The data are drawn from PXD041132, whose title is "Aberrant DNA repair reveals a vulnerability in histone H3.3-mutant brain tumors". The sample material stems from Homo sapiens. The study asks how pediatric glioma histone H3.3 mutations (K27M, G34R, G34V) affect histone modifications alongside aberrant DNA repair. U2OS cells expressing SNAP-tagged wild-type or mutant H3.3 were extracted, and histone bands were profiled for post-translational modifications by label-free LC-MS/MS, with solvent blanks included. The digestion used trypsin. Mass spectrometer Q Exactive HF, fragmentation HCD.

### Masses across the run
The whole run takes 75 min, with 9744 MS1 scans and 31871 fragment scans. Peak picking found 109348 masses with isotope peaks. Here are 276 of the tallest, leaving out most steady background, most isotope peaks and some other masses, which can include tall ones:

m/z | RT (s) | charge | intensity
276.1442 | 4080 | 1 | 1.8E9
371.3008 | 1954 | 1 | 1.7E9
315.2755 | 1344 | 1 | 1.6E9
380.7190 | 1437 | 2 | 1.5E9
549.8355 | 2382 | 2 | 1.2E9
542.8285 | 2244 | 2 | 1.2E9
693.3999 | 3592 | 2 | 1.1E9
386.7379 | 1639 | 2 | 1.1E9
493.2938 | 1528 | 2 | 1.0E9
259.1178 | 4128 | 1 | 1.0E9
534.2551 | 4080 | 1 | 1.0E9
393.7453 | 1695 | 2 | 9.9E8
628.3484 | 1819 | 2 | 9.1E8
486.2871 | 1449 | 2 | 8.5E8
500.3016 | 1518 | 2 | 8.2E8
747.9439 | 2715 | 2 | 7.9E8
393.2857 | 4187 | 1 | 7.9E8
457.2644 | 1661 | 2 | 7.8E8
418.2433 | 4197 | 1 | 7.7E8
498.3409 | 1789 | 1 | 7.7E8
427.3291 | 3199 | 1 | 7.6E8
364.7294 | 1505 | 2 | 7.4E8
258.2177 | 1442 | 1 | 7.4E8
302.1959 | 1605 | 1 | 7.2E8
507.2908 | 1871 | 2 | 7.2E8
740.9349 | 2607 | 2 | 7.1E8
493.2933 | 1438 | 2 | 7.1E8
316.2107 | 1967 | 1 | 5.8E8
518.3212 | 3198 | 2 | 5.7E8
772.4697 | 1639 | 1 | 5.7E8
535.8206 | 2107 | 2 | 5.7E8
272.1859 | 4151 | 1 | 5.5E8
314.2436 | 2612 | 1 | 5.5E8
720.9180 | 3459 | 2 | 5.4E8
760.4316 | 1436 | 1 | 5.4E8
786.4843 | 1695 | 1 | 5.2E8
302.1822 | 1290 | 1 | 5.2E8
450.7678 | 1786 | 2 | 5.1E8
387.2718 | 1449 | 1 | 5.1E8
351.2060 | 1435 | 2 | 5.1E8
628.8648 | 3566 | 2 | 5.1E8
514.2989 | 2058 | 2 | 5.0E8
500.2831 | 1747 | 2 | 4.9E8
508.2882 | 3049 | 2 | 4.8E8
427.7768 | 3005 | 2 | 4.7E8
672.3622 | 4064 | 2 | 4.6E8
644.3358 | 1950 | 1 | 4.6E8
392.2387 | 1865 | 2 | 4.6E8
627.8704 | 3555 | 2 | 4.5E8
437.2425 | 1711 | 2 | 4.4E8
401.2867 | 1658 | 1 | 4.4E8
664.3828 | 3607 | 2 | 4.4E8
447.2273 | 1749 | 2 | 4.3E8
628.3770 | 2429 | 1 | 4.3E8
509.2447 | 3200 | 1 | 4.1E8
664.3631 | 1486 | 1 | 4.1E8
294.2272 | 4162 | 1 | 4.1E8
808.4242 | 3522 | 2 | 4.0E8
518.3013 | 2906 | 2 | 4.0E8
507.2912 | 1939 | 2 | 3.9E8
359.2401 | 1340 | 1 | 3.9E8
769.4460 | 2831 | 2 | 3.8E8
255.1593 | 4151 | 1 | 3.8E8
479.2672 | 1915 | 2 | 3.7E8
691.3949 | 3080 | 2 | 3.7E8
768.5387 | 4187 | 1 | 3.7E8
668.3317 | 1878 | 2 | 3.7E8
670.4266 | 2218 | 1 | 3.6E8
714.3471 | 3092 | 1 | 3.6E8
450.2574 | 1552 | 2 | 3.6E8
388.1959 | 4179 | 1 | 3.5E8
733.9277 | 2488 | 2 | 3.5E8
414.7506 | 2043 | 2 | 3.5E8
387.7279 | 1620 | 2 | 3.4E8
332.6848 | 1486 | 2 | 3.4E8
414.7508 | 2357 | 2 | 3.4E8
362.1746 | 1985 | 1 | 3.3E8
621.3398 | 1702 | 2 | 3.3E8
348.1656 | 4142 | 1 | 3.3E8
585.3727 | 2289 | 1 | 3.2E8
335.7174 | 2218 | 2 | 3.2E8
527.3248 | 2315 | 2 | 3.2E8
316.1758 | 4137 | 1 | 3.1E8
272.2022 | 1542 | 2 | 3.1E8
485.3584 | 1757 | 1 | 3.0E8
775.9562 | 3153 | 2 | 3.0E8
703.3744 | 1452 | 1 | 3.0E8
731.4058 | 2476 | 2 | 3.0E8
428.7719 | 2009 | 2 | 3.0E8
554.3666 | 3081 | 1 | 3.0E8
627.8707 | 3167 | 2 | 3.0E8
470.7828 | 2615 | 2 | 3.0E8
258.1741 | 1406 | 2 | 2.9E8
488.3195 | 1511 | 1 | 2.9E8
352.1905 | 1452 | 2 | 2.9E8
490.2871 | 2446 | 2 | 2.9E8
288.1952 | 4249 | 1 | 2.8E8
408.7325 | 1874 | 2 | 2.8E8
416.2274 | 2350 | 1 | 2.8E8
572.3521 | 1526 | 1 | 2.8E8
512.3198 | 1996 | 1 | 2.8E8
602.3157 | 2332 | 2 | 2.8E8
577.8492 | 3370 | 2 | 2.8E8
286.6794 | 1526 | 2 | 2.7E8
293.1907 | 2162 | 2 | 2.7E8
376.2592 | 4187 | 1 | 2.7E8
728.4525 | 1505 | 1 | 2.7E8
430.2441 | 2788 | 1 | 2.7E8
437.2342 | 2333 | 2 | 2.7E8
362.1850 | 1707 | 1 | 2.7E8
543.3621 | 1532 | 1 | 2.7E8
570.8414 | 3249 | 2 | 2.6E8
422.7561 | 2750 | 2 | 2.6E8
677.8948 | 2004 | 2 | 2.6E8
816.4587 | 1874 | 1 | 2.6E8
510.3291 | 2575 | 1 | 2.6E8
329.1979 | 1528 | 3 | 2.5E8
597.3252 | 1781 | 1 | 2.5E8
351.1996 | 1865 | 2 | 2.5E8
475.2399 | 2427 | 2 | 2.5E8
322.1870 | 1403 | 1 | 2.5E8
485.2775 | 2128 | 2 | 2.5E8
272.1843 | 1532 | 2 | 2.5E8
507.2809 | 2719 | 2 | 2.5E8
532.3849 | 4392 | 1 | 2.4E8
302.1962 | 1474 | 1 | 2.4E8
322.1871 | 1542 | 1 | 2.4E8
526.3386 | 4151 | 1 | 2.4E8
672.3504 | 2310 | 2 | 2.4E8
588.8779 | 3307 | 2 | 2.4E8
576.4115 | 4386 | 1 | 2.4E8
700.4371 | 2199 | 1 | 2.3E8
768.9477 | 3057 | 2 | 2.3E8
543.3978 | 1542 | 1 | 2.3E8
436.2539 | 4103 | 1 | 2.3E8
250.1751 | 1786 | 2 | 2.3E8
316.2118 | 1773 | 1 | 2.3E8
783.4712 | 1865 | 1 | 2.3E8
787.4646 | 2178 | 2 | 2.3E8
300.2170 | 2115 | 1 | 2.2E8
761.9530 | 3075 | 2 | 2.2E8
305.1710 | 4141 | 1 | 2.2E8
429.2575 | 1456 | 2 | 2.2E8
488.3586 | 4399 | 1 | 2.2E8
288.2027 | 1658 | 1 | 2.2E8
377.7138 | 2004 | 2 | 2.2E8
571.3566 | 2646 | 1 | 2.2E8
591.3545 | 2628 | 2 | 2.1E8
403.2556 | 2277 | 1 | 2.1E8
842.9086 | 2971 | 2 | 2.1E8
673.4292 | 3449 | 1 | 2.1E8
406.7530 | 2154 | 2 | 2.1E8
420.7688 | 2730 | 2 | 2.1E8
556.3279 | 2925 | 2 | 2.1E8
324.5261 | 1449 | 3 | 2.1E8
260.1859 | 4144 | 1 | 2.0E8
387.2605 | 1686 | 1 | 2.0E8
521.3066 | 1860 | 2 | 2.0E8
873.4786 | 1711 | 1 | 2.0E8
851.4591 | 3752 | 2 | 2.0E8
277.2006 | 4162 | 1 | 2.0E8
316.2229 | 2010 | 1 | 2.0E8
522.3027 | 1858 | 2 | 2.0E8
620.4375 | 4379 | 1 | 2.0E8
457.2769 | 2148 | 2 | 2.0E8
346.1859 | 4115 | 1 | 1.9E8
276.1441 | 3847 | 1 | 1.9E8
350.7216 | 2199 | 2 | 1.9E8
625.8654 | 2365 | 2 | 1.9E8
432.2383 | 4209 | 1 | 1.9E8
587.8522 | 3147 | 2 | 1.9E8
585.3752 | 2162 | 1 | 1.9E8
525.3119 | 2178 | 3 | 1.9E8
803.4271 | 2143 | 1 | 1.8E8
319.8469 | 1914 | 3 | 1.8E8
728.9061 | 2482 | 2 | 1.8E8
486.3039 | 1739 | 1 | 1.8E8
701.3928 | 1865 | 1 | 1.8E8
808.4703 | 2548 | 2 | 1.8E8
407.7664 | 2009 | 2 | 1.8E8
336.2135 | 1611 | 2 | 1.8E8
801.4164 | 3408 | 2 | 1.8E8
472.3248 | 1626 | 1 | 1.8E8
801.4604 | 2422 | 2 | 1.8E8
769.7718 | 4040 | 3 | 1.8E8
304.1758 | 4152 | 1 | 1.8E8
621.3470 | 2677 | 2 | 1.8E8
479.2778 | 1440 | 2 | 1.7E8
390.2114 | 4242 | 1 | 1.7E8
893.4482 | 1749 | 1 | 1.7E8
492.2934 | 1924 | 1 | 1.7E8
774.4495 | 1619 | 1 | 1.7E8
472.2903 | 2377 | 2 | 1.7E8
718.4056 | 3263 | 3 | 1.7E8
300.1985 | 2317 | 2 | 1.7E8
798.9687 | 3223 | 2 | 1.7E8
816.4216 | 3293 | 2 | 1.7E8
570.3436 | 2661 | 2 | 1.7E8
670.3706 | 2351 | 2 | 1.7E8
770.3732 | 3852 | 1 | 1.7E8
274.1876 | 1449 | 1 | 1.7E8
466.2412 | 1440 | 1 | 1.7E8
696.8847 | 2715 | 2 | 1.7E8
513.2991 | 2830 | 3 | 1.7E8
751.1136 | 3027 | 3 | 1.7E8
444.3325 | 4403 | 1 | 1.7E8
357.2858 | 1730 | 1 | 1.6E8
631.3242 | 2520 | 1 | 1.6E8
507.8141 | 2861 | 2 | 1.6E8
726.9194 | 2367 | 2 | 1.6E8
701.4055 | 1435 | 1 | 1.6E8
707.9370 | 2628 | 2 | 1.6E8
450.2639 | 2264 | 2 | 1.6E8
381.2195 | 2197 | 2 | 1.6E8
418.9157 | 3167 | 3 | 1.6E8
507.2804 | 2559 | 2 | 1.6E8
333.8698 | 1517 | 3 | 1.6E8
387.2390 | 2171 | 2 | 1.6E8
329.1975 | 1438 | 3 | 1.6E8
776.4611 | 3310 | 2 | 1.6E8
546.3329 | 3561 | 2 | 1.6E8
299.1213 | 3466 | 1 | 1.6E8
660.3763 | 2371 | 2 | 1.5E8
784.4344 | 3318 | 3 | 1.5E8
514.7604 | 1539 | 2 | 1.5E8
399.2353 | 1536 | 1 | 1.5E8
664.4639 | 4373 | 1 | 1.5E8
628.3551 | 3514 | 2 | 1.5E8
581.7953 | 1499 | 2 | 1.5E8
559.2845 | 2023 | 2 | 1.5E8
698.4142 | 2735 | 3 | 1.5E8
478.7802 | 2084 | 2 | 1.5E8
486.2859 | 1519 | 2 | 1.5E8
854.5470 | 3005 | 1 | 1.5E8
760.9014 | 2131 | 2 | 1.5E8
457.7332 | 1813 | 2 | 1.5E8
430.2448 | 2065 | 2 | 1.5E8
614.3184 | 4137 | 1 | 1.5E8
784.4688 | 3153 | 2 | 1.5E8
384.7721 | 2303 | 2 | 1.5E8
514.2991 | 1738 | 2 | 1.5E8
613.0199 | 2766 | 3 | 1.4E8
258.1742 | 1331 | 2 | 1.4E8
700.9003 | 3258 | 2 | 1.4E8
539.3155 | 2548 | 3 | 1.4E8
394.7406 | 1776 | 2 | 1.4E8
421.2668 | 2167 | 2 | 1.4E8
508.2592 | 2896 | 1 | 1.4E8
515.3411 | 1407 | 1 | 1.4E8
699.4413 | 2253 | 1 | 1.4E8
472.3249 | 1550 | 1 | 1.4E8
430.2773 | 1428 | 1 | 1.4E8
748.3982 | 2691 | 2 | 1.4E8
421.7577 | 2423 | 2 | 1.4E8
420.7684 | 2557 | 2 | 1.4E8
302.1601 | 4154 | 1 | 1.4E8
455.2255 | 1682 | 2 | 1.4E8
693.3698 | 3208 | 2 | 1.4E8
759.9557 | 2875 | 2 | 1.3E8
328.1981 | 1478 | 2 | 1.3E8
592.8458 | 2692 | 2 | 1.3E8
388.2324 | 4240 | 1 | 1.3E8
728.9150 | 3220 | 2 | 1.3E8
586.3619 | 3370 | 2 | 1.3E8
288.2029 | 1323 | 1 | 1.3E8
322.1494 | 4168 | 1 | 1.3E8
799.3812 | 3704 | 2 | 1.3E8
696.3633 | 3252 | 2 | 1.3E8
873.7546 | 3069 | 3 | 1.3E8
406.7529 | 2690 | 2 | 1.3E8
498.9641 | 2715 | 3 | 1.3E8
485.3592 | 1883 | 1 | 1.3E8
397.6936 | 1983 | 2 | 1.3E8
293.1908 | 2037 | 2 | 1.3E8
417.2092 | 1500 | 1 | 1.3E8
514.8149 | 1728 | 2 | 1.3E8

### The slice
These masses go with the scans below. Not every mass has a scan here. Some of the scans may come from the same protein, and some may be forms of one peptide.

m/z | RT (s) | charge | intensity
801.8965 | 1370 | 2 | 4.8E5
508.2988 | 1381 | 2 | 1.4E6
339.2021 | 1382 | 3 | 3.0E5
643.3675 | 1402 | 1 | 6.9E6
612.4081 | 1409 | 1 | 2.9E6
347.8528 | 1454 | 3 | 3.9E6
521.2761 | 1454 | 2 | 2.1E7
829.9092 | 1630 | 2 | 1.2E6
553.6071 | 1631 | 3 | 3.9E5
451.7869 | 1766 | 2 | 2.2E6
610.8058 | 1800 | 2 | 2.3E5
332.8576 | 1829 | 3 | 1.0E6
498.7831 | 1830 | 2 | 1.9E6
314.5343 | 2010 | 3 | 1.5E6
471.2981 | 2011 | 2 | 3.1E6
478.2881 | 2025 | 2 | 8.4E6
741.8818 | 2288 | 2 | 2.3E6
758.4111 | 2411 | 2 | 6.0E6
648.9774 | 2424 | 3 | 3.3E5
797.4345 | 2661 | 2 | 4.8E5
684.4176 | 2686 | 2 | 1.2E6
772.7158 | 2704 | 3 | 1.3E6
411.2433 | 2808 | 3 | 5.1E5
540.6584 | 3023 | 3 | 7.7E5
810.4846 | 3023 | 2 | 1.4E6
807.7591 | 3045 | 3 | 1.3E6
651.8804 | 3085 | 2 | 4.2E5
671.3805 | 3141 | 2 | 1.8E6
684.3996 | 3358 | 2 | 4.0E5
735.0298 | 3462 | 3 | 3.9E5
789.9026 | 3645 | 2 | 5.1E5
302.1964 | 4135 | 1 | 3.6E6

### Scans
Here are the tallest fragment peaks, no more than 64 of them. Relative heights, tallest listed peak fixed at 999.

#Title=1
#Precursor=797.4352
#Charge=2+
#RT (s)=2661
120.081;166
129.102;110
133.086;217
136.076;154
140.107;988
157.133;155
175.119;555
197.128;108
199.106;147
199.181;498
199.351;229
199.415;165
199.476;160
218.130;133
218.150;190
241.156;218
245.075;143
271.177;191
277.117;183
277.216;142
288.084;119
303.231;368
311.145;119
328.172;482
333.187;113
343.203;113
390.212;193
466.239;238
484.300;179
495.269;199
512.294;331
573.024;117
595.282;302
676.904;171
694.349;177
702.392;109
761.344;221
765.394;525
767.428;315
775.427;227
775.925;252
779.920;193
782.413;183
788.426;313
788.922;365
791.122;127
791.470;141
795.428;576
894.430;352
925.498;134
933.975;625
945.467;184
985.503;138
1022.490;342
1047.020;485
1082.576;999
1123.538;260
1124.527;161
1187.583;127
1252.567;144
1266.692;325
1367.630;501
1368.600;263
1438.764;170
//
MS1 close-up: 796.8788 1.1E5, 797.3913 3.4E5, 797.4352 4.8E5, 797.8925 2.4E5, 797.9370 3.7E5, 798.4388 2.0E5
Putative peptide: GGGRK[Propionyl]PWPQK[Propionyl]GTGR 90%
Matched peaks: 175.119 (y_1); 311.145 (b_4-NH3); 328.172 (b_4); 333.187 (y_3); 390.212 (y_4); 484.300 (a_5); 495.269 (b_5-NH3); 512.294 (b_5); 702.392 (y_6); 767.428 (a_7); 782.413 (y_7-NH3); 788.426 (p-H2O 2+); 788.922 (p-NH3 2+); 795.428 (b_7); 1082.576 (y_9); 1266.692 (y_10)

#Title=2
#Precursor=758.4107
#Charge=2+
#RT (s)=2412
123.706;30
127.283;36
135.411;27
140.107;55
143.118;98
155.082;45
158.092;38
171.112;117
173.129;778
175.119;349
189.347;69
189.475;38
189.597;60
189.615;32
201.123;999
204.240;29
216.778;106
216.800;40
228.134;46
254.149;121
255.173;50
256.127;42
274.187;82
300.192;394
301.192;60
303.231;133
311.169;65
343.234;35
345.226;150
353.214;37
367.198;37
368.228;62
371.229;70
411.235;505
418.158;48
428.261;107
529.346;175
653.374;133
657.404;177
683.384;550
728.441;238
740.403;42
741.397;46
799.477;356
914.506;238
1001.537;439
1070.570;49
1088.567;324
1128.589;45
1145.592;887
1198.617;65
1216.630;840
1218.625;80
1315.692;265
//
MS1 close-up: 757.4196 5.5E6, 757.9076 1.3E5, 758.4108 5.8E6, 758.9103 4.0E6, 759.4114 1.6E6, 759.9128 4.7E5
Putative peptide: TVVAGSSDAAQK[Propionyl]AVR 90%
Matched peaks: 143.118 (int(VA-CO)); 158.092 (y_1-NH3); 171.112 (int(VA)); 173.129 (a_2); 175.119 (y_1); 201.123 (b_2); 228.134 (int(VAG)); 274.187 (y_2); 300.192 (b_3); 343.234 (a_4); 345.226 (y_3); 353.214 (b_4-H2O); 371.229 (b_4); 529.346 (y_4); 657.404 (y_5); 728.441 (y_6); 799.477 (y_7); 914.506 (y_8); 1001.537 (y_9); 1088.567 (y_10); 1145.592 (y_11); 1198.617 (y_12-H2O); 1216.630 (y_12); 1315.692 (y_13)

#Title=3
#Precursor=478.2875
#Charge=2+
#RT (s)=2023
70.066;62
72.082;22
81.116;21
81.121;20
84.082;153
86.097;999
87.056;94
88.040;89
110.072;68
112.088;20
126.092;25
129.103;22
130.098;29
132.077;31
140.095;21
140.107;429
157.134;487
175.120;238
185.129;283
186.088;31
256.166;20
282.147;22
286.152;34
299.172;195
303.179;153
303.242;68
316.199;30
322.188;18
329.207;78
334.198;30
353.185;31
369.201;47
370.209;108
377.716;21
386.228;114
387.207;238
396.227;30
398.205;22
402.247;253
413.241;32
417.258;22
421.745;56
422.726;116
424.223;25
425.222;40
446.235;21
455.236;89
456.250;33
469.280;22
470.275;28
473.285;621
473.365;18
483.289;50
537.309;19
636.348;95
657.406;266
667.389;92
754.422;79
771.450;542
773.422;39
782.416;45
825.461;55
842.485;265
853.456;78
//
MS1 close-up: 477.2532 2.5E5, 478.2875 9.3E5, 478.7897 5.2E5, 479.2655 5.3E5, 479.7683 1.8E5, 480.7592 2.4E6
Putative peptide: LANK[Propionyl]AVQR 90%
Matched peaks: 72.082 (immonium V); 86.097 (immonium L/I); 87.056 (immonium N); 112.088 (immonium R-NH3); 157.134 (a_2); 175.120 (y_1); 185.129 (b_2); 186.088 (int(AN)); 256.166 (int(K[Propionyl]A)); 282.147 (b_3-NH3); 286.152 (y_2-NH3); 299.172 (b_3); 303.179 (y_2); 329.207 (y_5 2+); 370.209 (int(ANK[Propionyl])); 377.716 (y_6-NH3 2+); 386.228 (y_6 2+); 402.247 (y_3); 421.745 (y_7 2+); 469.280 (p-H2O 2+); 473.285 (y_4); 483.289 (b_4); 537.309 (b_5-NH3); 657.406 (y_5); 754.422 (y_6-NH3); 771.450 (y_6); 825.461 (y_7-NH3); 842.485 (y_7)

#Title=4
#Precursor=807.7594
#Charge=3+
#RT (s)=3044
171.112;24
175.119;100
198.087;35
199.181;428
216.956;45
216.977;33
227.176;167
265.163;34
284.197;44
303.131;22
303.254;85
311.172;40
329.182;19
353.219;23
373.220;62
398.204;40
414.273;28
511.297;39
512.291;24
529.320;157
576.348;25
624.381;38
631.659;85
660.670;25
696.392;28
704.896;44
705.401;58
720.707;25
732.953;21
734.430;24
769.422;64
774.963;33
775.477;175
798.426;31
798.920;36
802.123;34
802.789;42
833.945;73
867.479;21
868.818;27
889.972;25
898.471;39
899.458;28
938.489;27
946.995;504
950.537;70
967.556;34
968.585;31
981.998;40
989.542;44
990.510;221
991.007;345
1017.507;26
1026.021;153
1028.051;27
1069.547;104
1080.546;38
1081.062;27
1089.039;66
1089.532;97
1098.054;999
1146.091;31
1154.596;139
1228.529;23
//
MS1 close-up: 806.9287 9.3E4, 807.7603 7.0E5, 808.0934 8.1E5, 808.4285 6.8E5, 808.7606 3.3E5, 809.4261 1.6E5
Putative peptide: ILGSASPEEEQEK[Propionyl]PILDRPTR 90%
Matched peaks: 171.112 (int(LG)); 175.119 (y_1); 199.181 (a_2); 227.176 (b_2); 265.163 (y_4 2+); 284.197 (b_3); 303.131 (int(GSAS)); 329.182 (int(LGSA)); 353.219 (b_4-H2O); 373.220 (y_3); 511.297 (b_6-H2O); 512.291 (y_4-NH3); 529.320 (y_4); 576.348 (y_9 2+); 696.392 (y_11-NH3 2+); 704.896 (y_11 2+); 705.401 (y_11 2+ iso1); 769.422 (y_12 2+); 833.945 (y_13 2+); 898.471 (y_14 2+); 938.489 (y_15-NH3 2+); 946.995 (b_17 2+); 950.537 (y_8-NH3); 967.556 (y_8); 981.998 (y_16-NH3 2+); 990.510 (y_16 2+); 991.007 (y_16 2+ iso1); 1017.507 (y_17-NH3 2+); 1026.021 (y_17 2+); 1069.547 (y_18 2+); 1089.039 (y_19-H2O 2+); 1089.532 (y_19-NH3 2+); 1098.054 (y_19 2+); 1146.091 (y_20-NH3 2+); 1154.596 (y_20 2+)

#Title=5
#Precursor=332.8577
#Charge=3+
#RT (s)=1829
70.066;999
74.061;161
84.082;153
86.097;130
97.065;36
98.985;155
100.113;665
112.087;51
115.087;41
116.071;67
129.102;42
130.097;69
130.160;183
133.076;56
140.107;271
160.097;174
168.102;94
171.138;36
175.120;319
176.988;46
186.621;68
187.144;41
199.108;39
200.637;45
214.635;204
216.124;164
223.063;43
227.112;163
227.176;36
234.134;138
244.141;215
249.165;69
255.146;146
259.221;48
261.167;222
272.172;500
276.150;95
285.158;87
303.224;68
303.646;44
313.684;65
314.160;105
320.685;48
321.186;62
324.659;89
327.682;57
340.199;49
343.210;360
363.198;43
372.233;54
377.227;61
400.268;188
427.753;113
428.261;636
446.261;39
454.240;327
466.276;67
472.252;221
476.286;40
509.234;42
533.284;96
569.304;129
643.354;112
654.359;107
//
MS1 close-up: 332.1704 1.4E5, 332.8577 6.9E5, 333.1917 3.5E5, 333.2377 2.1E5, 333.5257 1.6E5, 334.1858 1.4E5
Putative peptide: SRK[Propionyl]PEAPR 90%
Matched peaks: 70.066 (immonium P); 112.087 (immonium R-NH3); 175.120 (y_1); 214.635 (b_3 2+); 227.112 (b_2-NH3); 244.141 (b_2); 255.146 (y_2-NH3); 272.172 (y_2); 276.150 (y_5-H2O 2+); 285.158 (y_5 2+); 327.682 (b_5 2+); 343.210 (y_3); 363.198 (b_6 2+); 400.268 (a_3); 428.261 (b_3); 446.261 (y_7-H2O 2+); 454.240 (y_4-H2O); 472.252 (y_4); 569.304 (y_5); 654.359 (b_5)

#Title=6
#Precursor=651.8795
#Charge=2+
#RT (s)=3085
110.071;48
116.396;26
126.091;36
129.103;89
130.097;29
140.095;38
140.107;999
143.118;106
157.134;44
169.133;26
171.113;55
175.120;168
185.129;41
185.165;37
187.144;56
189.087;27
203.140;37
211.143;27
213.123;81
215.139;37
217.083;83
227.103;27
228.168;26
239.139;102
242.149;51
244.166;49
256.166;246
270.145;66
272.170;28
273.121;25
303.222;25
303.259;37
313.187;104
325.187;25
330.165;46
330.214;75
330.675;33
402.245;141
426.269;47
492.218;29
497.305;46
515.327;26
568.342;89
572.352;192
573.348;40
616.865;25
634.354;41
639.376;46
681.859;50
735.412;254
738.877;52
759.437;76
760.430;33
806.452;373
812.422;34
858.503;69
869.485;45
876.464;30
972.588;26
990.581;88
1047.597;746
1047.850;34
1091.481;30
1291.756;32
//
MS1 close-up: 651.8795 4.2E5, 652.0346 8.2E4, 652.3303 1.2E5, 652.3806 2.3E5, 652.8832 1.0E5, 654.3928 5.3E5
Putative peptide: AK[Propionyl]GK[Propionyl]AYGIGGLR 90%
Matched peaks: 143.118 (int(GI-CO)); 171.113 (int(GI)); 175.120 (y_1); 228.168 (a_2); 239.139 (b_2-NH3); 242.149 (int(K[Propionyl]G)); 256.166 (b_2); 313.187 (b_3); 402.245 (y_4); 426.269 (int(K[Propionyl]GK[Propionyl])); 497.305 (b_4); 515.327 (y_5); 568.342 (b_5); 572.352 (y_6); 735.412 (y_7); 806.452 (y_8); 990.581 (y_9); 1047.597 (y_10)

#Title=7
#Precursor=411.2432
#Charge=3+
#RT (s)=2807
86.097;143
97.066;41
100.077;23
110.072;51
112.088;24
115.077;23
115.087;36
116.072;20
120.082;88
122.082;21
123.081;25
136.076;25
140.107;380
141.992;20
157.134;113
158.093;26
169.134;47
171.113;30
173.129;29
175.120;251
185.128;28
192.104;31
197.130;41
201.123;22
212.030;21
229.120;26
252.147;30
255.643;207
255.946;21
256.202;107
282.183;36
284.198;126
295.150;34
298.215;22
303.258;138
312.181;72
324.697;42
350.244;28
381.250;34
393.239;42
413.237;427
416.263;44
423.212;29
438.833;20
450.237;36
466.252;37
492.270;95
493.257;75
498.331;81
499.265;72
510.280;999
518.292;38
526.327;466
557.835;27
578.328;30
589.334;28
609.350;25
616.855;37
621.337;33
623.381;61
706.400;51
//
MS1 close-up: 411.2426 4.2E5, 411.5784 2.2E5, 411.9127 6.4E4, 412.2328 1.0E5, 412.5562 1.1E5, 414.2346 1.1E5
Putative peptide: K[Propionyl]VELPVPTHR 70% / [Propionyl]-KVELPVPTHR 20%
The site of the modification is ambiguous.
Matched peaks (first sequence): 86.097 (immonium L/I); 110.072 (immonium H); 112.088 (immonium R-NH3); 157.134 (a_1); 158.093 (y_1-NH3); 169.134 (int(PV-CO)); 175.120 (y_1); 197.130 (int(PV)); 201.123 (int(VE-CO)); 229.120 (int(VE)); 255.643 (y_4 2+); 256.202 (a_2); 284.198 (b_2); 295.150 (y_2-NH3); 312.181 (y_2); 413.237 (b_3); 466.252 (y_8-NH3 2+); 492.270 (y_4-H2O); 493.257 (y_4-NH3); 498.331 (a_4); 510.280 (y_4); 526.327 (b_4); 609.350 (y_5); 623.381 (b_5); 706.400 (y_6)

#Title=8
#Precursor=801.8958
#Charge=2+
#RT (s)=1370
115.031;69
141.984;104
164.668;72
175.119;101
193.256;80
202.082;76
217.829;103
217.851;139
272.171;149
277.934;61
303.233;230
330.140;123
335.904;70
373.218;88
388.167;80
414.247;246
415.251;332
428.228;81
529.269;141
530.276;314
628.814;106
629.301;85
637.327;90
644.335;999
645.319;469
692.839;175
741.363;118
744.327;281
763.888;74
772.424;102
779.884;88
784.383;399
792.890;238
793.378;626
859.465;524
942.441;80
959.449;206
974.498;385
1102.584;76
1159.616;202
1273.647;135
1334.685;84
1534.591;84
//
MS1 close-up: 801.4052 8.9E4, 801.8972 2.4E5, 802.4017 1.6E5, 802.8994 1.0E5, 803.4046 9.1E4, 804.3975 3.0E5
Putative peptide: SNQNGKDSKPSSTPR 99%
Matched peaks: 175.119 (y_1); 202.082 (b_2); 272.171 (y_2); 330.140 (b_3); 373.218 (y_3); 529.269 (y_5-H2O); 628.814 (y_12-NH3 2+); 629.301 (b_6); 637.327 (y_12 2+); 644.335 (y_6); 692.839 (y_13-NH3 2+); 744.327 (b_7); 772.424 (y_7); 792.890 (p-H2O 2+); 793.378 (p-NH3 2+); 859.465 (y_8); 959.449 (b_9); 1102.584 (y_10); 1273.647 (y_12)

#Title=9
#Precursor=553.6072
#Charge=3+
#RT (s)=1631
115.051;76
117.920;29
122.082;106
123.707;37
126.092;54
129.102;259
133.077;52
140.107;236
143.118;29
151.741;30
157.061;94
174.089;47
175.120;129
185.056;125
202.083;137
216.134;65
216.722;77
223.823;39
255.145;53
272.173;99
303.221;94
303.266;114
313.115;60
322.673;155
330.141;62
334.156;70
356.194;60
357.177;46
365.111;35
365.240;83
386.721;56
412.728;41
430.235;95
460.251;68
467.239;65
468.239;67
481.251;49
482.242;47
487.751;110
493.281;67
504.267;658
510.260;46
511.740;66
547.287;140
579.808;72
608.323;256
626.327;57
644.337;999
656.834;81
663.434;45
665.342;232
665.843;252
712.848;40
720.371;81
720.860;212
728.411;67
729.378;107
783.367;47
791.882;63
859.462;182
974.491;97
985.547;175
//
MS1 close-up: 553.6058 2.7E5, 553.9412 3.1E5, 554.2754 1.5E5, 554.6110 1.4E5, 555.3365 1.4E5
Compared with scan 8, the neutral mass is about 56.02 Da heavier. Shared peaks include scan 8's b_2, b_3, y_1, y_2, y_6 and y_8. Moved by the same mass, divided by the ion's charge: that scan's y_12 2+ to 665.342.
Putative peptide: SNQNGK[Propionyl]DSKPSSTPR 90%
Matched peaks: 174.089 (a_2); 175.120 (y_1); 185.056 (b_2-NH3); 202.083 (b_2); 216.134 (int(SK)); 255.145 (y_2-NH3); 272.173 (y_2); 313.115 (b_3-NH3); 322.673 (y_6 2+); 330.141 (b_3); 356.194 (y_3-NH3); 357.177 (int(GK[Propionyl]D)); 386.721 (y_7 2+); 430.235 (y_8 2+); 460.251 (y_4); 487.751 (y_9 2+); 547.287 (y_5); 579.808 (y_10 2+); 608.323 (y_11 2+); 626.327 (y_6-H2O); 644.337 (y_6); 656.834 (y_12-NH3 2+); 665.342 (y_12 2+); 665.843 (y_12 2+ iso1); 720.371 (y_13-H2O 2+); 720.860 (y_13-NH3 2+); 729.378 (y_13 2+); 859.462 (y_8); 974.491 (y_9)

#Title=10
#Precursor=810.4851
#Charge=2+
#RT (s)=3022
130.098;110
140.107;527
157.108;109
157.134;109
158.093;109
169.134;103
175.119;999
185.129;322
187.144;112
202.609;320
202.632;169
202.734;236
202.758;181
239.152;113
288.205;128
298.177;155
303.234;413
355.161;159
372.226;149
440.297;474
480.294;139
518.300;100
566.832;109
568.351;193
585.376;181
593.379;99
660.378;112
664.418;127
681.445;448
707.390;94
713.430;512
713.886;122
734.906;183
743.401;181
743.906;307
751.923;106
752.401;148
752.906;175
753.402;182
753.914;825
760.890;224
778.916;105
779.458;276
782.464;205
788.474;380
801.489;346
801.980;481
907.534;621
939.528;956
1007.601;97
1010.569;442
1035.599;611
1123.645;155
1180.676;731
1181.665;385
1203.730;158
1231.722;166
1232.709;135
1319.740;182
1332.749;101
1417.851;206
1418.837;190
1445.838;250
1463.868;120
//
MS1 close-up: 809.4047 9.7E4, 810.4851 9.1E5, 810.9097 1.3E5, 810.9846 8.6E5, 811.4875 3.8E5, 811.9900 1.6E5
Putative peptide: IAVRGLAPEQPVTLR 99%
Matched peaks: 157.108 (y_1-H2O); 157.134 (a_2); 158.093 (y_1-NH3); 175.119 (y_1); 185.129 (b_2); 288.205 (y_2); 298.177 (int(PVT)); 355.161 (int(PEQ)); 372.226 (y_3-NH3); 440.297 (b_4); 480.294 (b_5-NH3); 518.300 (b_10 2+); 566.832 (b_11 2+); 568.351 (y_5-NH3); 585.376 (y_5); 593.379 (b_6-NH3); 660.378 (y_12-NH3 2+); 664.418 (b_7-NH3); 681.445 (b_7); 713.430 (y_6); 801.489 (p-H2O 2+); 801.980 (p-NH3 2+); 907.534 (b_9); 939.528 (y_8); 1007.601 (a_10); 1010.569 (y_9); 1035.599 (b_10); 1123.645 (y_10); 1180.676 (y_11); 1203.730 (a_12); 1231.722 (b_12); 1319.740 (y_12-NH3); 1332.749 (b_13); 1417.851 (y_13-H2O); 1418.837 (y_13-NH3); 1445.838 (b_14)

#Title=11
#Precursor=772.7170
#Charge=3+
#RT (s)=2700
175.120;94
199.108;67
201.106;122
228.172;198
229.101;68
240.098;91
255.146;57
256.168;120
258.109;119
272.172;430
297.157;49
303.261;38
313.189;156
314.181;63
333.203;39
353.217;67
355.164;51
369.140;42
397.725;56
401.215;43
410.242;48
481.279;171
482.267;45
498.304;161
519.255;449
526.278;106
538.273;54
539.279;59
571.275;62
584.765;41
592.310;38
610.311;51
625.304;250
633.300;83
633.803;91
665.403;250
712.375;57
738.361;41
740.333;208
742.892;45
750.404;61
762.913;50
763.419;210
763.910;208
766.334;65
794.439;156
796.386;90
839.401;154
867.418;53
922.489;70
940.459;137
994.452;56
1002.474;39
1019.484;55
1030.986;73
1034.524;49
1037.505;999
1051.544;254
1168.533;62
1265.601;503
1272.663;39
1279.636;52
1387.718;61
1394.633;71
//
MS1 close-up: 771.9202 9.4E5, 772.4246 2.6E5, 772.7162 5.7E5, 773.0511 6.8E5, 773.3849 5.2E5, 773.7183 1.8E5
Putative peptide: [Propionyl]-KAGPAK[Propionyl]EQEPMPTVDSHEPR 90%
Matched peaks: 175.120 (y_1); 199.108 (int(PT)); 201.106 (int(PM-CO)); 228.172 (a_2); 229.101 (int(PM)); 240.098 (int(EQ-H2O)); 255.146 (y_2-NH3); 256.168 (b_2); 258.109 (int(EQ)); 272.172 (y_2); 297.157 (int(AGPA)); 313.189 (b_3); 333.203 (b_6 2+); 353.217 (int(PAK[Propionyl])); 355.164 (int(QEP)); 397.725 (b_7 2+); 401.215 (y_3); 410.242 (b_4); 481.279 (b_5); 519.255 (y_9 2+); 526.278 (b_9 2+); 538.273 (y_4); 571.275 (int(K[Propionyl]EQE)); 584.765 (y_10 2+); 625.304 (y_5); 633.300 (y_11 2+); 633.803 (y_11 2+ iso1); 665.403 (b_6); 740.333 (y_6); 794.439 (b_7); 839.401 (y_7); 922.489 (b_8); 940.459 (y_8); 1002.474 (y_17 2+); 1019.484 (y_9-H2O); 1030.986 (y_18 2+); 1034.524 (b_9-NH3); 1037.505 (y_9); 1051.544 (b_9); 1168.533 (y_10); 1265.601 (y_11); 1279.636 (b_11); 1394.633 (y_12)

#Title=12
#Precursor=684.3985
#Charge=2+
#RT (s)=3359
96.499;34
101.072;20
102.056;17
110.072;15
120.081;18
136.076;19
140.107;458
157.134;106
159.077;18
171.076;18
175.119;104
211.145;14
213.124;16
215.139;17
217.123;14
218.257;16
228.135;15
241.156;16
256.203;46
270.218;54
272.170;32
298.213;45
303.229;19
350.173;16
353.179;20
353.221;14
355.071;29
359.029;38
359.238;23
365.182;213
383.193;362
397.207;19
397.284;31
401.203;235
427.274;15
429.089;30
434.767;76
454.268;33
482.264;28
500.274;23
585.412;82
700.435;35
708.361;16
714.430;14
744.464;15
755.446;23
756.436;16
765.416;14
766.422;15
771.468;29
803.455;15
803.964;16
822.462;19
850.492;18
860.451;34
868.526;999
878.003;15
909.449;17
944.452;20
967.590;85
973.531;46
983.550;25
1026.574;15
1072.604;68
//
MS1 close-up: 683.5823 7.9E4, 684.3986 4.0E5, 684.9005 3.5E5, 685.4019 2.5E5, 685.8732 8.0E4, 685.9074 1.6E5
Putative peptide: ESK[Propionyl]VPADLLK[Propionyl]R 90%
Matched peaks: 102.056 (a_1); 175.119 (y_1); 270.218 (int(LK[Propionyl]-CO)); 298.213 (int(LK[Propionyl])); 359.238 (y_2); 383.193 (b_3-H2O); 397.207 (int(PADL)); 401.203 (b_3); 434.767 (y_7 2+); 482.264 (b_4-H2O); 500.274 (b_4); 585.412 (y_4); 700.435 (y_5); 771.468 (y_6); 868.526 (y_7); 967.590 (y_8)

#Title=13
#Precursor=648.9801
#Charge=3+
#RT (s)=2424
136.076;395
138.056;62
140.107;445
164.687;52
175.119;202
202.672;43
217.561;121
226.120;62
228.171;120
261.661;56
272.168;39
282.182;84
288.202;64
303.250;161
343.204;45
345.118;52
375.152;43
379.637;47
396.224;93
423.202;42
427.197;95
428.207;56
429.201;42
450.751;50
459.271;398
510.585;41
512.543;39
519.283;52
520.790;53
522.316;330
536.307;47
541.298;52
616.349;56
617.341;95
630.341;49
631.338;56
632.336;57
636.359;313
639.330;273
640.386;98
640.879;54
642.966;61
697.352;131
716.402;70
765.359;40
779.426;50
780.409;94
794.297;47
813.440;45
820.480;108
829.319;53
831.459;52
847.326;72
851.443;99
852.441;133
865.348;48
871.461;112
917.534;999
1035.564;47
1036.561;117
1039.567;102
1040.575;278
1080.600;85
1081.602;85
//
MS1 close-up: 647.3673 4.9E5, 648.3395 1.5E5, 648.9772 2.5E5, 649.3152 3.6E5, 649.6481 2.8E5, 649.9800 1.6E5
Putative peptide: GAGSAM[Oxidation]STDAYPK[Propionyl]NPHLR 40%
Matched peaks: 136.076 (immonium Y); 175.119 (y_1); 261.661 (y_4 2+); 282.182 (int(PK[Propionyl])); 288.202 (y_2); 375.152 (int(STDA)); 396.224 (int(PK[Propionyl]N)); 427.197 (b_6-CH4SO); 459.271 (y_7 2+); 522.316 (y_4); 630.341 (int(PK[Propionyl]NPH)); 636.359 (y_5); 794.297 (b_9); 820.480 (y_6); 847.326 (b_10-H2O); 917.534 (y_7); 1080.600 (y_8); 1081.602 (y_8 iso1)

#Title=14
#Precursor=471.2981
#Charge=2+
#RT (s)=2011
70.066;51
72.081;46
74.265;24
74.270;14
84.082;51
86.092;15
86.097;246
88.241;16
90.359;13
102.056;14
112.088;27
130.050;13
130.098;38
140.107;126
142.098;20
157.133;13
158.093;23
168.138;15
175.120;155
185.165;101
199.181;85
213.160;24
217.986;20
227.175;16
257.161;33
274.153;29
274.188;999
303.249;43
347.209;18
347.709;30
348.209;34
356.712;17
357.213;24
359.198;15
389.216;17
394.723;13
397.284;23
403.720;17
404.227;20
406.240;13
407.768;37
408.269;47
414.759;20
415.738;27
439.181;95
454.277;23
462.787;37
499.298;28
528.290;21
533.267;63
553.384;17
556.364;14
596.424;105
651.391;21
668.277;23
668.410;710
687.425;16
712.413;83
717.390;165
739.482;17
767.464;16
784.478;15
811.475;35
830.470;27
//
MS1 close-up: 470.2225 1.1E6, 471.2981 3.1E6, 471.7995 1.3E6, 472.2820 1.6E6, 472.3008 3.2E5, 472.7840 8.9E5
Putative peptide: LVK[Propionyl]RDVR 90%
Matched peaks: 72.081 (immonium V); 86.097 (immonium L/I); 112.088 (immonium R-NH3); 158.093 (y_1-NH3); 175.120 (y_1); 185.165 (a_2); 213.160 (b_2); 257.161 (y_2-NH3); 274.188 (y_2); 356.712 (y_5-NH3 2+); 389.216 (y_3); 397.284 (b_3); 406.240 (y_6-NH3 2+); 414.759 (y_6 2+); 462.787 (p-NH3 2+); 528.290 (y_4-NH3); 553.384 (b_4); 651.391 (b_5-NH3); 668.410 (b_5); 712.413 (y_5-NH3); 811.475 (y_6-NH3)

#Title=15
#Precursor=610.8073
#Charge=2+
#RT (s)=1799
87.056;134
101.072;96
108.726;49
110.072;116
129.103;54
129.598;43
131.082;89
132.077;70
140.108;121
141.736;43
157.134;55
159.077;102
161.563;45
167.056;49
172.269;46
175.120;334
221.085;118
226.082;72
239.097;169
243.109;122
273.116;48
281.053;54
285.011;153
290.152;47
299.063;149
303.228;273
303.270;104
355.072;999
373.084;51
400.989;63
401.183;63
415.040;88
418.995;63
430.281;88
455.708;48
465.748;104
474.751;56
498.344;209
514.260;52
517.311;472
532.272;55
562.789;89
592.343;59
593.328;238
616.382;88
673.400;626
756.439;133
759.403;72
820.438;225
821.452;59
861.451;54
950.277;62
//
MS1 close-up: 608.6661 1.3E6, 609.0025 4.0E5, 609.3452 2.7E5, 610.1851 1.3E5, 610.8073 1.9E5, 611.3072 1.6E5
Putative peptide: SANQM[Oxidation]GVSAK[Propionyl]R 90%
Matched peaks: 87.056 (immonium N); 101.072 (immonium Q); 131.082 (a_2); 159.077 (b_2); 175.120 (y_1); 273.116 (b_3); 401.183 (b_4); 430.281 (y_3); 465.748 (y_8-H2O 2+); 474.751 (y_8 2+); 517.311 (y_4); 616.382 (y_5); 673.400 (y_6); 756.439 (y_7-CH4SO); 820.438 (y_7)

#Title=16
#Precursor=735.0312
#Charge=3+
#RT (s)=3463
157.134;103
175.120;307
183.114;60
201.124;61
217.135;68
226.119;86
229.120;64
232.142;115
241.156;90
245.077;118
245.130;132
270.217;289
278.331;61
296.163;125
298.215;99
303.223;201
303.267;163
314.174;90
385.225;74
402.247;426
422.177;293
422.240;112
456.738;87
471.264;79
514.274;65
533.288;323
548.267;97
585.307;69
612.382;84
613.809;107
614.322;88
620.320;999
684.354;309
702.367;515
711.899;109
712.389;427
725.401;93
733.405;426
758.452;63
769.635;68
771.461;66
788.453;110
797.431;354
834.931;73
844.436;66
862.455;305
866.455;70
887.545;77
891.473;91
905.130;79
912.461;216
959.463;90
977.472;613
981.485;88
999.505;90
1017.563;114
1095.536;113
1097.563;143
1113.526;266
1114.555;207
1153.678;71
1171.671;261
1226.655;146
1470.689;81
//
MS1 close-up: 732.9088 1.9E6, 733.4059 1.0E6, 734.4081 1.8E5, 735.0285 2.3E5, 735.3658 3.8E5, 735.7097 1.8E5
Putative peptide: AYHQK[Propionyl]IDSNLDELSMGLGR 90%
Matched peaks: 175.120 (y_1); 183.114 (int(LS-H2O)); 201.124 (int(LS)); 229.120 (int(ID)); 232.142 (y_2); 245.077 (int(DE)); 270.217 (int(K[Propionyl]I-CO)); 298.215 (int(K[Propionyl]I)); 385.225 (y_4-NH3); 402.247 (y_4); 456.738 (b_7 2+); 533.288 (y_5); 548.267 (b_9-H2O 2+); 613.809 (b_10 2+); 620.320 (y_6); 684.354 (b_5); 733.405 (y_7); 797.431 (b_6); 844.436 (y_8-H2O); 862.455 (y_8); 912.461 (b_7); 959.463 (y_9-H2O); 977.472 (y_9); 981.485 (b_8-H2O); 999.505 (b_8); 1095.536 (b_9-H2O); 1113.526 (b_9); 1470.689 (b_12)

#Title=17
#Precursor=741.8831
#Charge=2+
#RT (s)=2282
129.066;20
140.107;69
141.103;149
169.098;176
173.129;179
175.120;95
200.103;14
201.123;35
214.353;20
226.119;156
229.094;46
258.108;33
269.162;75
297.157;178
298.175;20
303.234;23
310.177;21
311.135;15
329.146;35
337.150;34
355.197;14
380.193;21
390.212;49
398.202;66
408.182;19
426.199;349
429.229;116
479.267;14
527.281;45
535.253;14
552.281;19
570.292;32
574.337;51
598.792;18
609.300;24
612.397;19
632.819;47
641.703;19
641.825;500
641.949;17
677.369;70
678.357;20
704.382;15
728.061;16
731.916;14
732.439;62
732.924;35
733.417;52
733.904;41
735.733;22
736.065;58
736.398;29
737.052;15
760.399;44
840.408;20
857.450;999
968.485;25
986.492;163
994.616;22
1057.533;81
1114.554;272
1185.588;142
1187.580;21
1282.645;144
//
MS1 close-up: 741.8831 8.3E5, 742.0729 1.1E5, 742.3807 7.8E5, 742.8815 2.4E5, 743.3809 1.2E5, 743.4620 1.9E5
Putative peptide: SIPAGAEPGEK[Propionyl]GSAR 90%
Matched peaks: 129.066 (int(AG)); 141.103 (int(PA-CO)); 169.098 (int(PA)); 173.129 (a_2); 175.120 (y_1); 200.103 (int(AGA)); 201.123 (b_2); 226.119 (int(PAG)); 258.108 (int(GAE)); 297.157 (int(PAGA)); 298.175 (b_3); 329.146 (int(AGAE)); 390.212 (y_4); 426.199 (int(PAGAE)); 429.229 (y_8 2+); 479.267 (b_6-H2O); 574.337 (y_5); 632.819 (y_13-H2O 2+); 641.825 (y_13 2+); 760.399 (y_7); 857.450 (y_8); 968.485 (y_9-H2O); 986.492 (y_9); 1057.533 (y_10); 1114.554 (y_11); 1185.588 (y_12); 1282.645 (y_13)

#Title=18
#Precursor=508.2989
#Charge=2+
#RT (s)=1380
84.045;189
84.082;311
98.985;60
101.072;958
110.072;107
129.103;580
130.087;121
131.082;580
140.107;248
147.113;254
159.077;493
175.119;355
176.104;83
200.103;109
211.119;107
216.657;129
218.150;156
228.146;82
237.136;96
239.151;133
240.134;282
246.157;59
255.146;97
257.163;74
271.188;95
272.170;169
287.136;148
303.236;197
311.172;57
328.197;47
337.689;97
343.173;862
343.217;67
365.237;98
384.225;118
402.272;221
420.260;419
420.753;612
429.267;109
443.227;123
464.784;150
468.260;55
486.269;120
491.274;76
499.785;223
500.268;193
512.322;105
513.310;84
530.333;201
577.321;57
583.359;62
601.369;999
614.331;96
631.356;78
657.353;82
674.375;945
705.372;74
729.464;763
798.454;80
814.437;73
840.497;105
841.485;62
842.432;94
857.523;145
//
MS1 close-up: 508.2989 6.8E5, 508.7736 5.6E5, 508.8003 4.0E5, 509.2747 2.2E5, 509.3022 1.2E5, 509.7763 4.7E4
Putative peptide: SAQKAQK[Propionyl]AK 90%
Matched peaks: 84.045 (immonium Q-NH3); 84.082 (immonium K-NH3); 101.072 (immonium Q); 129.103 (y_1-H2O); 130.087 (y_1-NH3); 131.082 (a_2); 147.113 (y_1); 159.077 (b_2); 200.103 (int(AQ)); 218.150 (y_2); 257.163 (int(QK)); 287.136 (b_3); 328.197 (int(AQK)); 365.237 (y_6 2+); 384.225 (int(AQK[Propionyl])); 402.272 (y_3); 420.753 (y_7-NH3 2+); 429.267 (y_7 2+); 464.784 (y_8 2+); 468.260 (b_5-H2O); 486.269 (b_5); 499.785 (p-NH3 2+); 512.322 (y_4-H2O); 513.310 (y_4-NH3); 530.333 (y_4); 601.369 (y_5); 614.331 (b_6); 729.464 (y_6); 798.454 (b_7); 840.497 (y_7-NH3); 857.523 (y_7)

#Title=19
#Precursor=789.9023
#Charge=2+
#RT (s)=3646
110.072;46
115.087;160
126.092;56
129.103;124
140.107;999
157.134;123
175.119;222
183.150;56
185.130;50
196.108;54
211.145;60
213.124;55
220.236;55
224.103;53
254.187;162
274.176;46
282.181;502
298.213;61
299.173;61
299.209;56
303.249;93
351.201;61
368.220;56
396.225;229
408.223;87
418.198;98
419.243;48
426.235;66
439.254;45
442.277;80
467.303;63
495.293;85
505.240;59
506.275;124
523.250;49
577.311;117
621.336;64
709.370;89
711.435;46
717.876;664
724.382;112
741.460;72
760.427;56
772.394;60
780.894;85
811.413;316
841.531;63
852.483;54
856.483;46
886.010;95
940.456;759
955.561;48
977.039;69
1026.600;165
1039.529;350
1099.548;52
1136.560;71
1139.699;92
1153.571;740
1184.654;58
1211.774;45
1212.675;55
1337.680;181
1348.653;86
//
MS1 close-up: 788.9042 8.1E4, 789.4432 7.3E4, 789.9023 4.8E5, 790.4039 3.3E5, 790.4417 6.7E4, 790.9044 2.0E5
Putative peptide: GSPK[Propionyl]NVESFASMLR 90%
Matched peaks: 175.119 (y_1); 224.103 (b_3-H2O); 254.187 (int(PK[Propionyl]-CO)); 282.181 (int(PK[Propionyl])); 299.173 (int(K[Propionyl]N)); 396.225 (int(PK[Propionyl]N)); 408.223 (b_4-H2O); 419.243 (y_3); 426.235 (b_4); 495.293 (int(PK[Propionyl]NV)); 506.275 (y_4); 523.250 (b_5-NH3); 577.311 (y_5); 621.336 (b_6-H2O); 717.876 (y_12 2+); 724.382 (y_6); 780.894 (p-H2O 2+); 811.413 (y_7); 940.456 (y_8); 1039.529 (y_9); 1153.571 (y_10); 1337.680 (y_11)

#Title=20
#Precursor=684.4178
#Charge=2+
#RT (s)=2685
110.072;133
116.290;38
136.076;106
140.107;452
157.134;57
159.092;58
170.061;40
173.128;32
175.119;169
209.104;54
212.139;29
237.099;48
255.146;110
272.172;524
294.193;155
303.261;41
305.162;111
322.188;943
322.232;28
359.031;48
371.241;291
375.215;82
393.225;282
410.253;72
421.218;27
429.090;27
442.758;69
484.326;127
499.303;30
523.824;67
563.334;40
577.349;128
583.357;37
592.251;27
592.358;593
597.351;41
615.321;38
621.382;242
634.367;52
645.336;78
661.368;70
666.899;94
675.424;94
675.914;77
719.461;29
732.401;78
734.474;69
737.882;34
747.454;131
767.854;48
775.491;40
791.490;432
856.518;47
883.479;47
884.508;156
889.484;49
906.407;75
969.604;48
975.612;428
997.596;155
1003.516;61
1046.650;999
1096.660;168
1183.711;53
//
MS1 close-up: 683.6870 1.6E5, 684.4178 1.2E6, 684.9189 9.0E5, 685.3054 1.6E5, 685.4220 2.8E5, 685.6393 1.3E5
Putative peptide: K[Propionyl]HAK[Propionyl]GLHIVPR 80% / [Propionyl]-KHAK[Propionyl]GLHIVPR 10%
The site of the modification is ambiguous.
Matched peaks (first sequence): 110.072 (immonium H); 157.134 (a_1); 175.119 (y_1); 209.104 (int(HA)); 255.146 (y_2-NH3); 272.172 (y_2); 294.193 (a_2); 305.162 (b_2-NH3); 322.188 (b_2); 371.241 (y_3); 375.215 (b_3-H2O); 393.225 (b_3); 442.758 (b_7 2+); 484.326 (y_4); 499.303 (b_8 2+); 523.824 (y_9 2+); 577.349 (b_4); 592.358 (y_10 2+); 621.382 (y_5); 634.367 (b_5); 719.461 (a_6); 734.474 (y_6); 747.454 (b_6); 791.490 (y_7); 856.518 (a_7); 884.508 (b_7); 969.604 (a_8); 975.612 (y_8); 997.596 (b_8); 1046.650 (y_9); 1096.660 (b_9); 1183.711 (y_10)

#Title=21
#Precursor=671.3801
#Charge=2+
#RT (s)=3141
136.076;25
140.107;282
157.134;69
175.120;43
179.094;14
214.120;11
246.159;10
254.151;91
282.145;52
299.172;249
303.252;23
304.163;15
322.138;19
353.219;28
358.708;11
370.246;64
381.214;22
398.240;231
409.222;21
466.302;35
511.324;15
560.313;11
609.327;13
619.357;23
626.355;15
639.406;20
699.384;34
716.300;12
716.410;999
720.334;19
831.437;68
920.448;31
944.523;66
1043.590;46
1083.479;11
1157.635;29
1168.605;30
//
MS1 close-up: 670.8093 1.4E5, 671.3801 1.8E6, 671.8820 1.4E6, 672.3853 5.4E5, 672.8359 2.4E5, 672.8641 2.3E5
Putative peptide: K[Propionyl]NVIDPPIYAR 85% / [Propionyl]-KNVIDPPIYAR 5%
The site of the modification is ambiguous.
Matched peaks (first sequence): 136.076 (immonium Y); 157.134 (a_1); 175.120 (y_1); 214.120 (int(NV)); 246.159 (y_2); 282.145 (b_2-NH3); 299.172 (b_2); 358.708 (y_6 2+); 370.246 (a_3); 381.214 (b_3-NH3); 398.240 (b_3); 409.222 (y_3); 511.324 (b_4); 609.327 (b_5-NH3); 619.357 (y_5); 626.355 (b_5); 699.384 (y_6-NH3); 716.410 (y_6); 831.437 (y_7); 944.523 (y_8); 1043.590 (y_9); 1157.635 (y_10)

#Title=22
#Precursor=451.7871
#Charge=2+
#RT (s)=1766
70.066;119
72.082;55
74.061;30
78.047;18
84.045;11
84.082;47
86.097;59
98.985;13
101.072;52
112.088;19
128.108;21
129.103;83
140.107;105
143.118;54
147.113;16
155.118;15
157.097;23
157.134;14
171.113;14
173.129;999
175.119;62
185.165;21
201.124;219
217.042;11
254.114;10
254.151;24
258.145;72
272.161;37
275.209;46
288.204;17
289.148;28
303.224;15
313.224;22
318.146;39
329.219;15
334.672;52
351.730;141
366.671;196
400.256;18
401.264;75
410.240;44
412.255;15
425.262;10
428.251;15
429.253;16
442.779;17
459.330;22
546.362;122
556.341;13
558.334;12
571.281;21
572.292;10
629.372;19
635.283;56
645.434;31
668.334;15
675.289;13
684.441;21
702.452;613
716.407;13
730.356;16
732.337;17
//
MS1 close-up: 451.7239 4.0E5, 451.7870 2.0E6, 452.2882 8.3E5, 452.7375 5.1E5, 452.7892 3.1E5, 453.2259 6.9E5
Putative peptide: TVGVSK[Propionyl]KK 75% / TVGVSKK[Propionyl]K 15%
The site of the modification is ambiguous.
Matched peaks (first sequence): 72.082 (immonium V); 74.061 (a_1); 84.082 (immonium K-NH3); 129.103 (y_1-H2O); 147.113 (y_1); 157.097 (int(VG)); 173.129 (a_2); 201.124 (b_2); 254.151 (int(SK[Propionyl]-H2O)); 258.145 (b_3); 272.161 (int(SK[Propionyl])); 275.209 (y_2); 313.224 (int(K[Propionyl]K)); 351.730 (y_6 2+); 400.256 (int(SK[Propionyl]K)); 401.264 (y_7 2+); 428.251 (int(GVSK[Propionyl])); 442.779 (p-H2O 2+); 459.330 (y_3); 546.362 (y_4); 645.434 (y_5); 684.441 (y_6-H2O); 702.452 (y_6)

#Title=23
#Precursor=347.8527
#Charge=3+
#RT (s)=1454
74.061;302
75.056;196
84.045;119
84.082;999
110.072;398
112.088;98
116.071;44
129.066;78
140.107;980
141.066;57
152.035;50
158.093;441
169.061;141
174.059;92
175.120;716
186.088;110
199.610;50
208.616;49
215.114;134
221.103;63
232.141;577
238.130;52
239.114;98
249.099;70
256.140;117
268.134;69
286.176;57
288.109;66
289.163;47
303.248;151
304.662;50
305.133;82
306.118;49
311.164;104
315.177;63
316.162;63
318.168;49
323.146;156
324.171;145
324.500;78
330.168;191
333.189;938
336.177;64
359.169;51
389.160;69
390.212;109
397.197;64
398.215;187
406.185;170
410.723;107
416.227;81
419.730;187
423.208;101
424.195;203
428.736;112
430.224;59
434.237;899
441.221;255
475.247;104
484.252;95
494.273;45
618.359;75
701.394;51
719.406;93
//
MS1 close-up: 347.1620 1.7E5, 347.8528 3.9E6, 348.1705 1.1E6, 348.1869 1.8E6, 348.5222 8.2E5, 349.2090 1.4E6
Putative peptide: GQHTK[Propionyl]TTGR 90%
Matched peaks: 74.061 (immonium T); 84.045 (immonium Q-NH3); 110.072 (immonium H); 112.088 (immonium R-NH3); 158.093 (a_2); 169.061 (b_2-NH3); 175.120 (y_1); 186.088 (b_2); 208.616 (y_4-H2O 2+); 215.114 (y_2-NH3); 221.103 (int(HT-H2O)); 232.141 (y_2); 239.114 (int(HT)); 286.176 (int(TK[Propionyl])); 304.662 (b_5 2+); 305.133 (b_3-H2O); 306.118 (b_3-NH3); 315.177 (y_3-H2O); 316.162 (y_3-NH3); 323.146 (b_3); 333.189 (y_3); 397.197 (b_7-NH3 2+); 406.185 (b_4-H2O); 416.227 (y_4-H2O); 419.730 (y_7-H2O 2+); 424.195 (b_4); 428.736 (y_7 2+); 434.237 (y_4); 484.252 (y_8-NH3 2+); 618.359 (y_5); 701.394 (y_6-H2O); 719.406 (y_6)

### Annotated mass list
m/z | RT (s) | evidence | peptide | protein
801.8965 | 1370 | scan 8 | SNQNGKDSKPSSTPR | NPM1
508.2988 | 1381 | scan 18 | SAQKAQK[Propionyl]AK | EEF1A1 (or a close relative)
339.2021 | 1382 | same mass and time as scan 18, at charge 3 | SAQKAQK[Propionyl]AK | EEF1A1 (or a close relative)
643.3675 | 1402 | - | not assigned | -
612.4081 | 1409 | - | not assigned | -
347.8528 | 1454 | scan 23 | GQHTK[Propionyl]TTGR | RPS18
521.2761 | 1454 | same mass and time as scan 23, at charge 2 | GQHTK[Propionyl]TTGR | RPS18
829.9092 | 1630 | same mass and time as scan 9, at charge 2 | SNQNGK[Propionyl]DSKPSSTPR | NPM1
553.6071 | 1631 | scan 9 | SNQNGK[Propionyl]DSKPSSTPR | NPM1
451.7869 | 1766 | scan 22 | TVGVSK[Propionyl]KK (site uncertain) | RPS18
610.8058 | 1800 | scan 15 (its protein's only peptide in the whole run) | SANQM[Oxidation]GVSAK[Propionyl]R | MED27 (rests on one peptide)
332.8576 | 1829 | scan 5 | SRK[Propionyl]PEAPR | CENPA
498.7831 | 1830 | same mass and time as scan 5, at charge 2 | SRK[Propionyl]PEAPR | CENPA
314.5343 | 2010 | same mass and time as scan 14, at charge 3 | LVK[Propionyl]RDVR | ACOT2 (or a close relative)
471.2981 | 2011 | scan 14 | LVK[Propionyl]RDVR | ACOT2 (or a close relative)
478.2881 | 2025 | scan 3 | LANK[Propionyl]AVQR | ILKAP
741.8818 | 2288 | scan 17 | SIPAGAEPGEK[Propionyl]GSAR | JPT2
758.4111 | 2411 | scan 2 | TVVAGSSDAAQK[Propionyl]AVR | DDAH2
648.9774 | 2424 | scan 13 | GAGSAM[Oxidation]STDAYPK[Propionyl]NPHLR (only a guess) | SNAP29, if the peptide is right
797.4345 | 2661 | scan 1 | GGGRK[Propionyl]PWPQK[Propionyl]GTGR | MRPL4
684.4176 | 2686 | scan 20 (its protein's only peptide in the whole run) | K[Propionyl]HAK[Propionyl]GLHIVPR (site uncertain) | CHID1 (rests on one peptide)
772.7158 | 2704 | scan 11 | [Propionyl]-KAGPAK[Propionyl]EQEPMPTVDSHEPR | JPT2
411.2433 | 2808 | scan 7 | K[Propionyl]VELPVPTHR (site uncertain) | MRPL4
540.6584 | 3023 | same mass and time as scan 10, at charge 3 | IAVRGLAPEQPVTLR | ACOT2 (or a close relative)
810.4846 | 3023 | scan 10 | IAVRGLAPEQPVTLR | ACOT2 (or a close relative)
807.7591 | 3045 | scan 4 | ILGSASPEEEQEK[Propionyl]PILDRPTR | SZRD1
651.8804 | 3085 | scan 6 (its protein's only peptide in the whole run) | AK[Propionyl]GK[Propionyl]AYGIGGLR | DPF1 (rests on one peptide)
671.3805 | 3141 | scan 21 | K[Propionyl]NVIDPPIYAR (site uncertain) | EDIL3
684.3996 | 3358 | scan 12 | ESK[Propionyl]VPADLLK[Propionyl]R | PRKDC
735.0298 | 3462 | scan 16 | AYHQK[Propionyl]IDSNLDELSMGLGR | SNAP29
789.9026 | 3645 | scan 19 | GSPK[Propionyl]NVESFASMLR | MRPS28
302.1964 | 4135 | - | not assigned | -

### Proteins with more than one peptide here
- Scans 1 and 7: 2 peptides of Large ribosomal subunit protein uL4m (MRPL4, Q9BYD3). These scans cover residues 50-59 and 122-135 of its 311 residues.
- Scans 10 and 14: 2 peptides of Acyl-coenzyme A thioesterase 2, mitochondrial (ACOT2, P49753). These scans cover residues 83-97 and 155-161 of its 483 residues. Each could also come from a close relative.
- Scans 11 and 17: 2 peptides of Jupiter microtubule associated homolog 2 (JPT2, Q9H910). These scans cover residues 132-166 of its 190 residues.
- Scans 22 and 23: 2 peptides of Small ribosomal subunit protein uS13 (RPS18, P62269). These scans cover residues 133-141 and 145-152 of its 152 residues.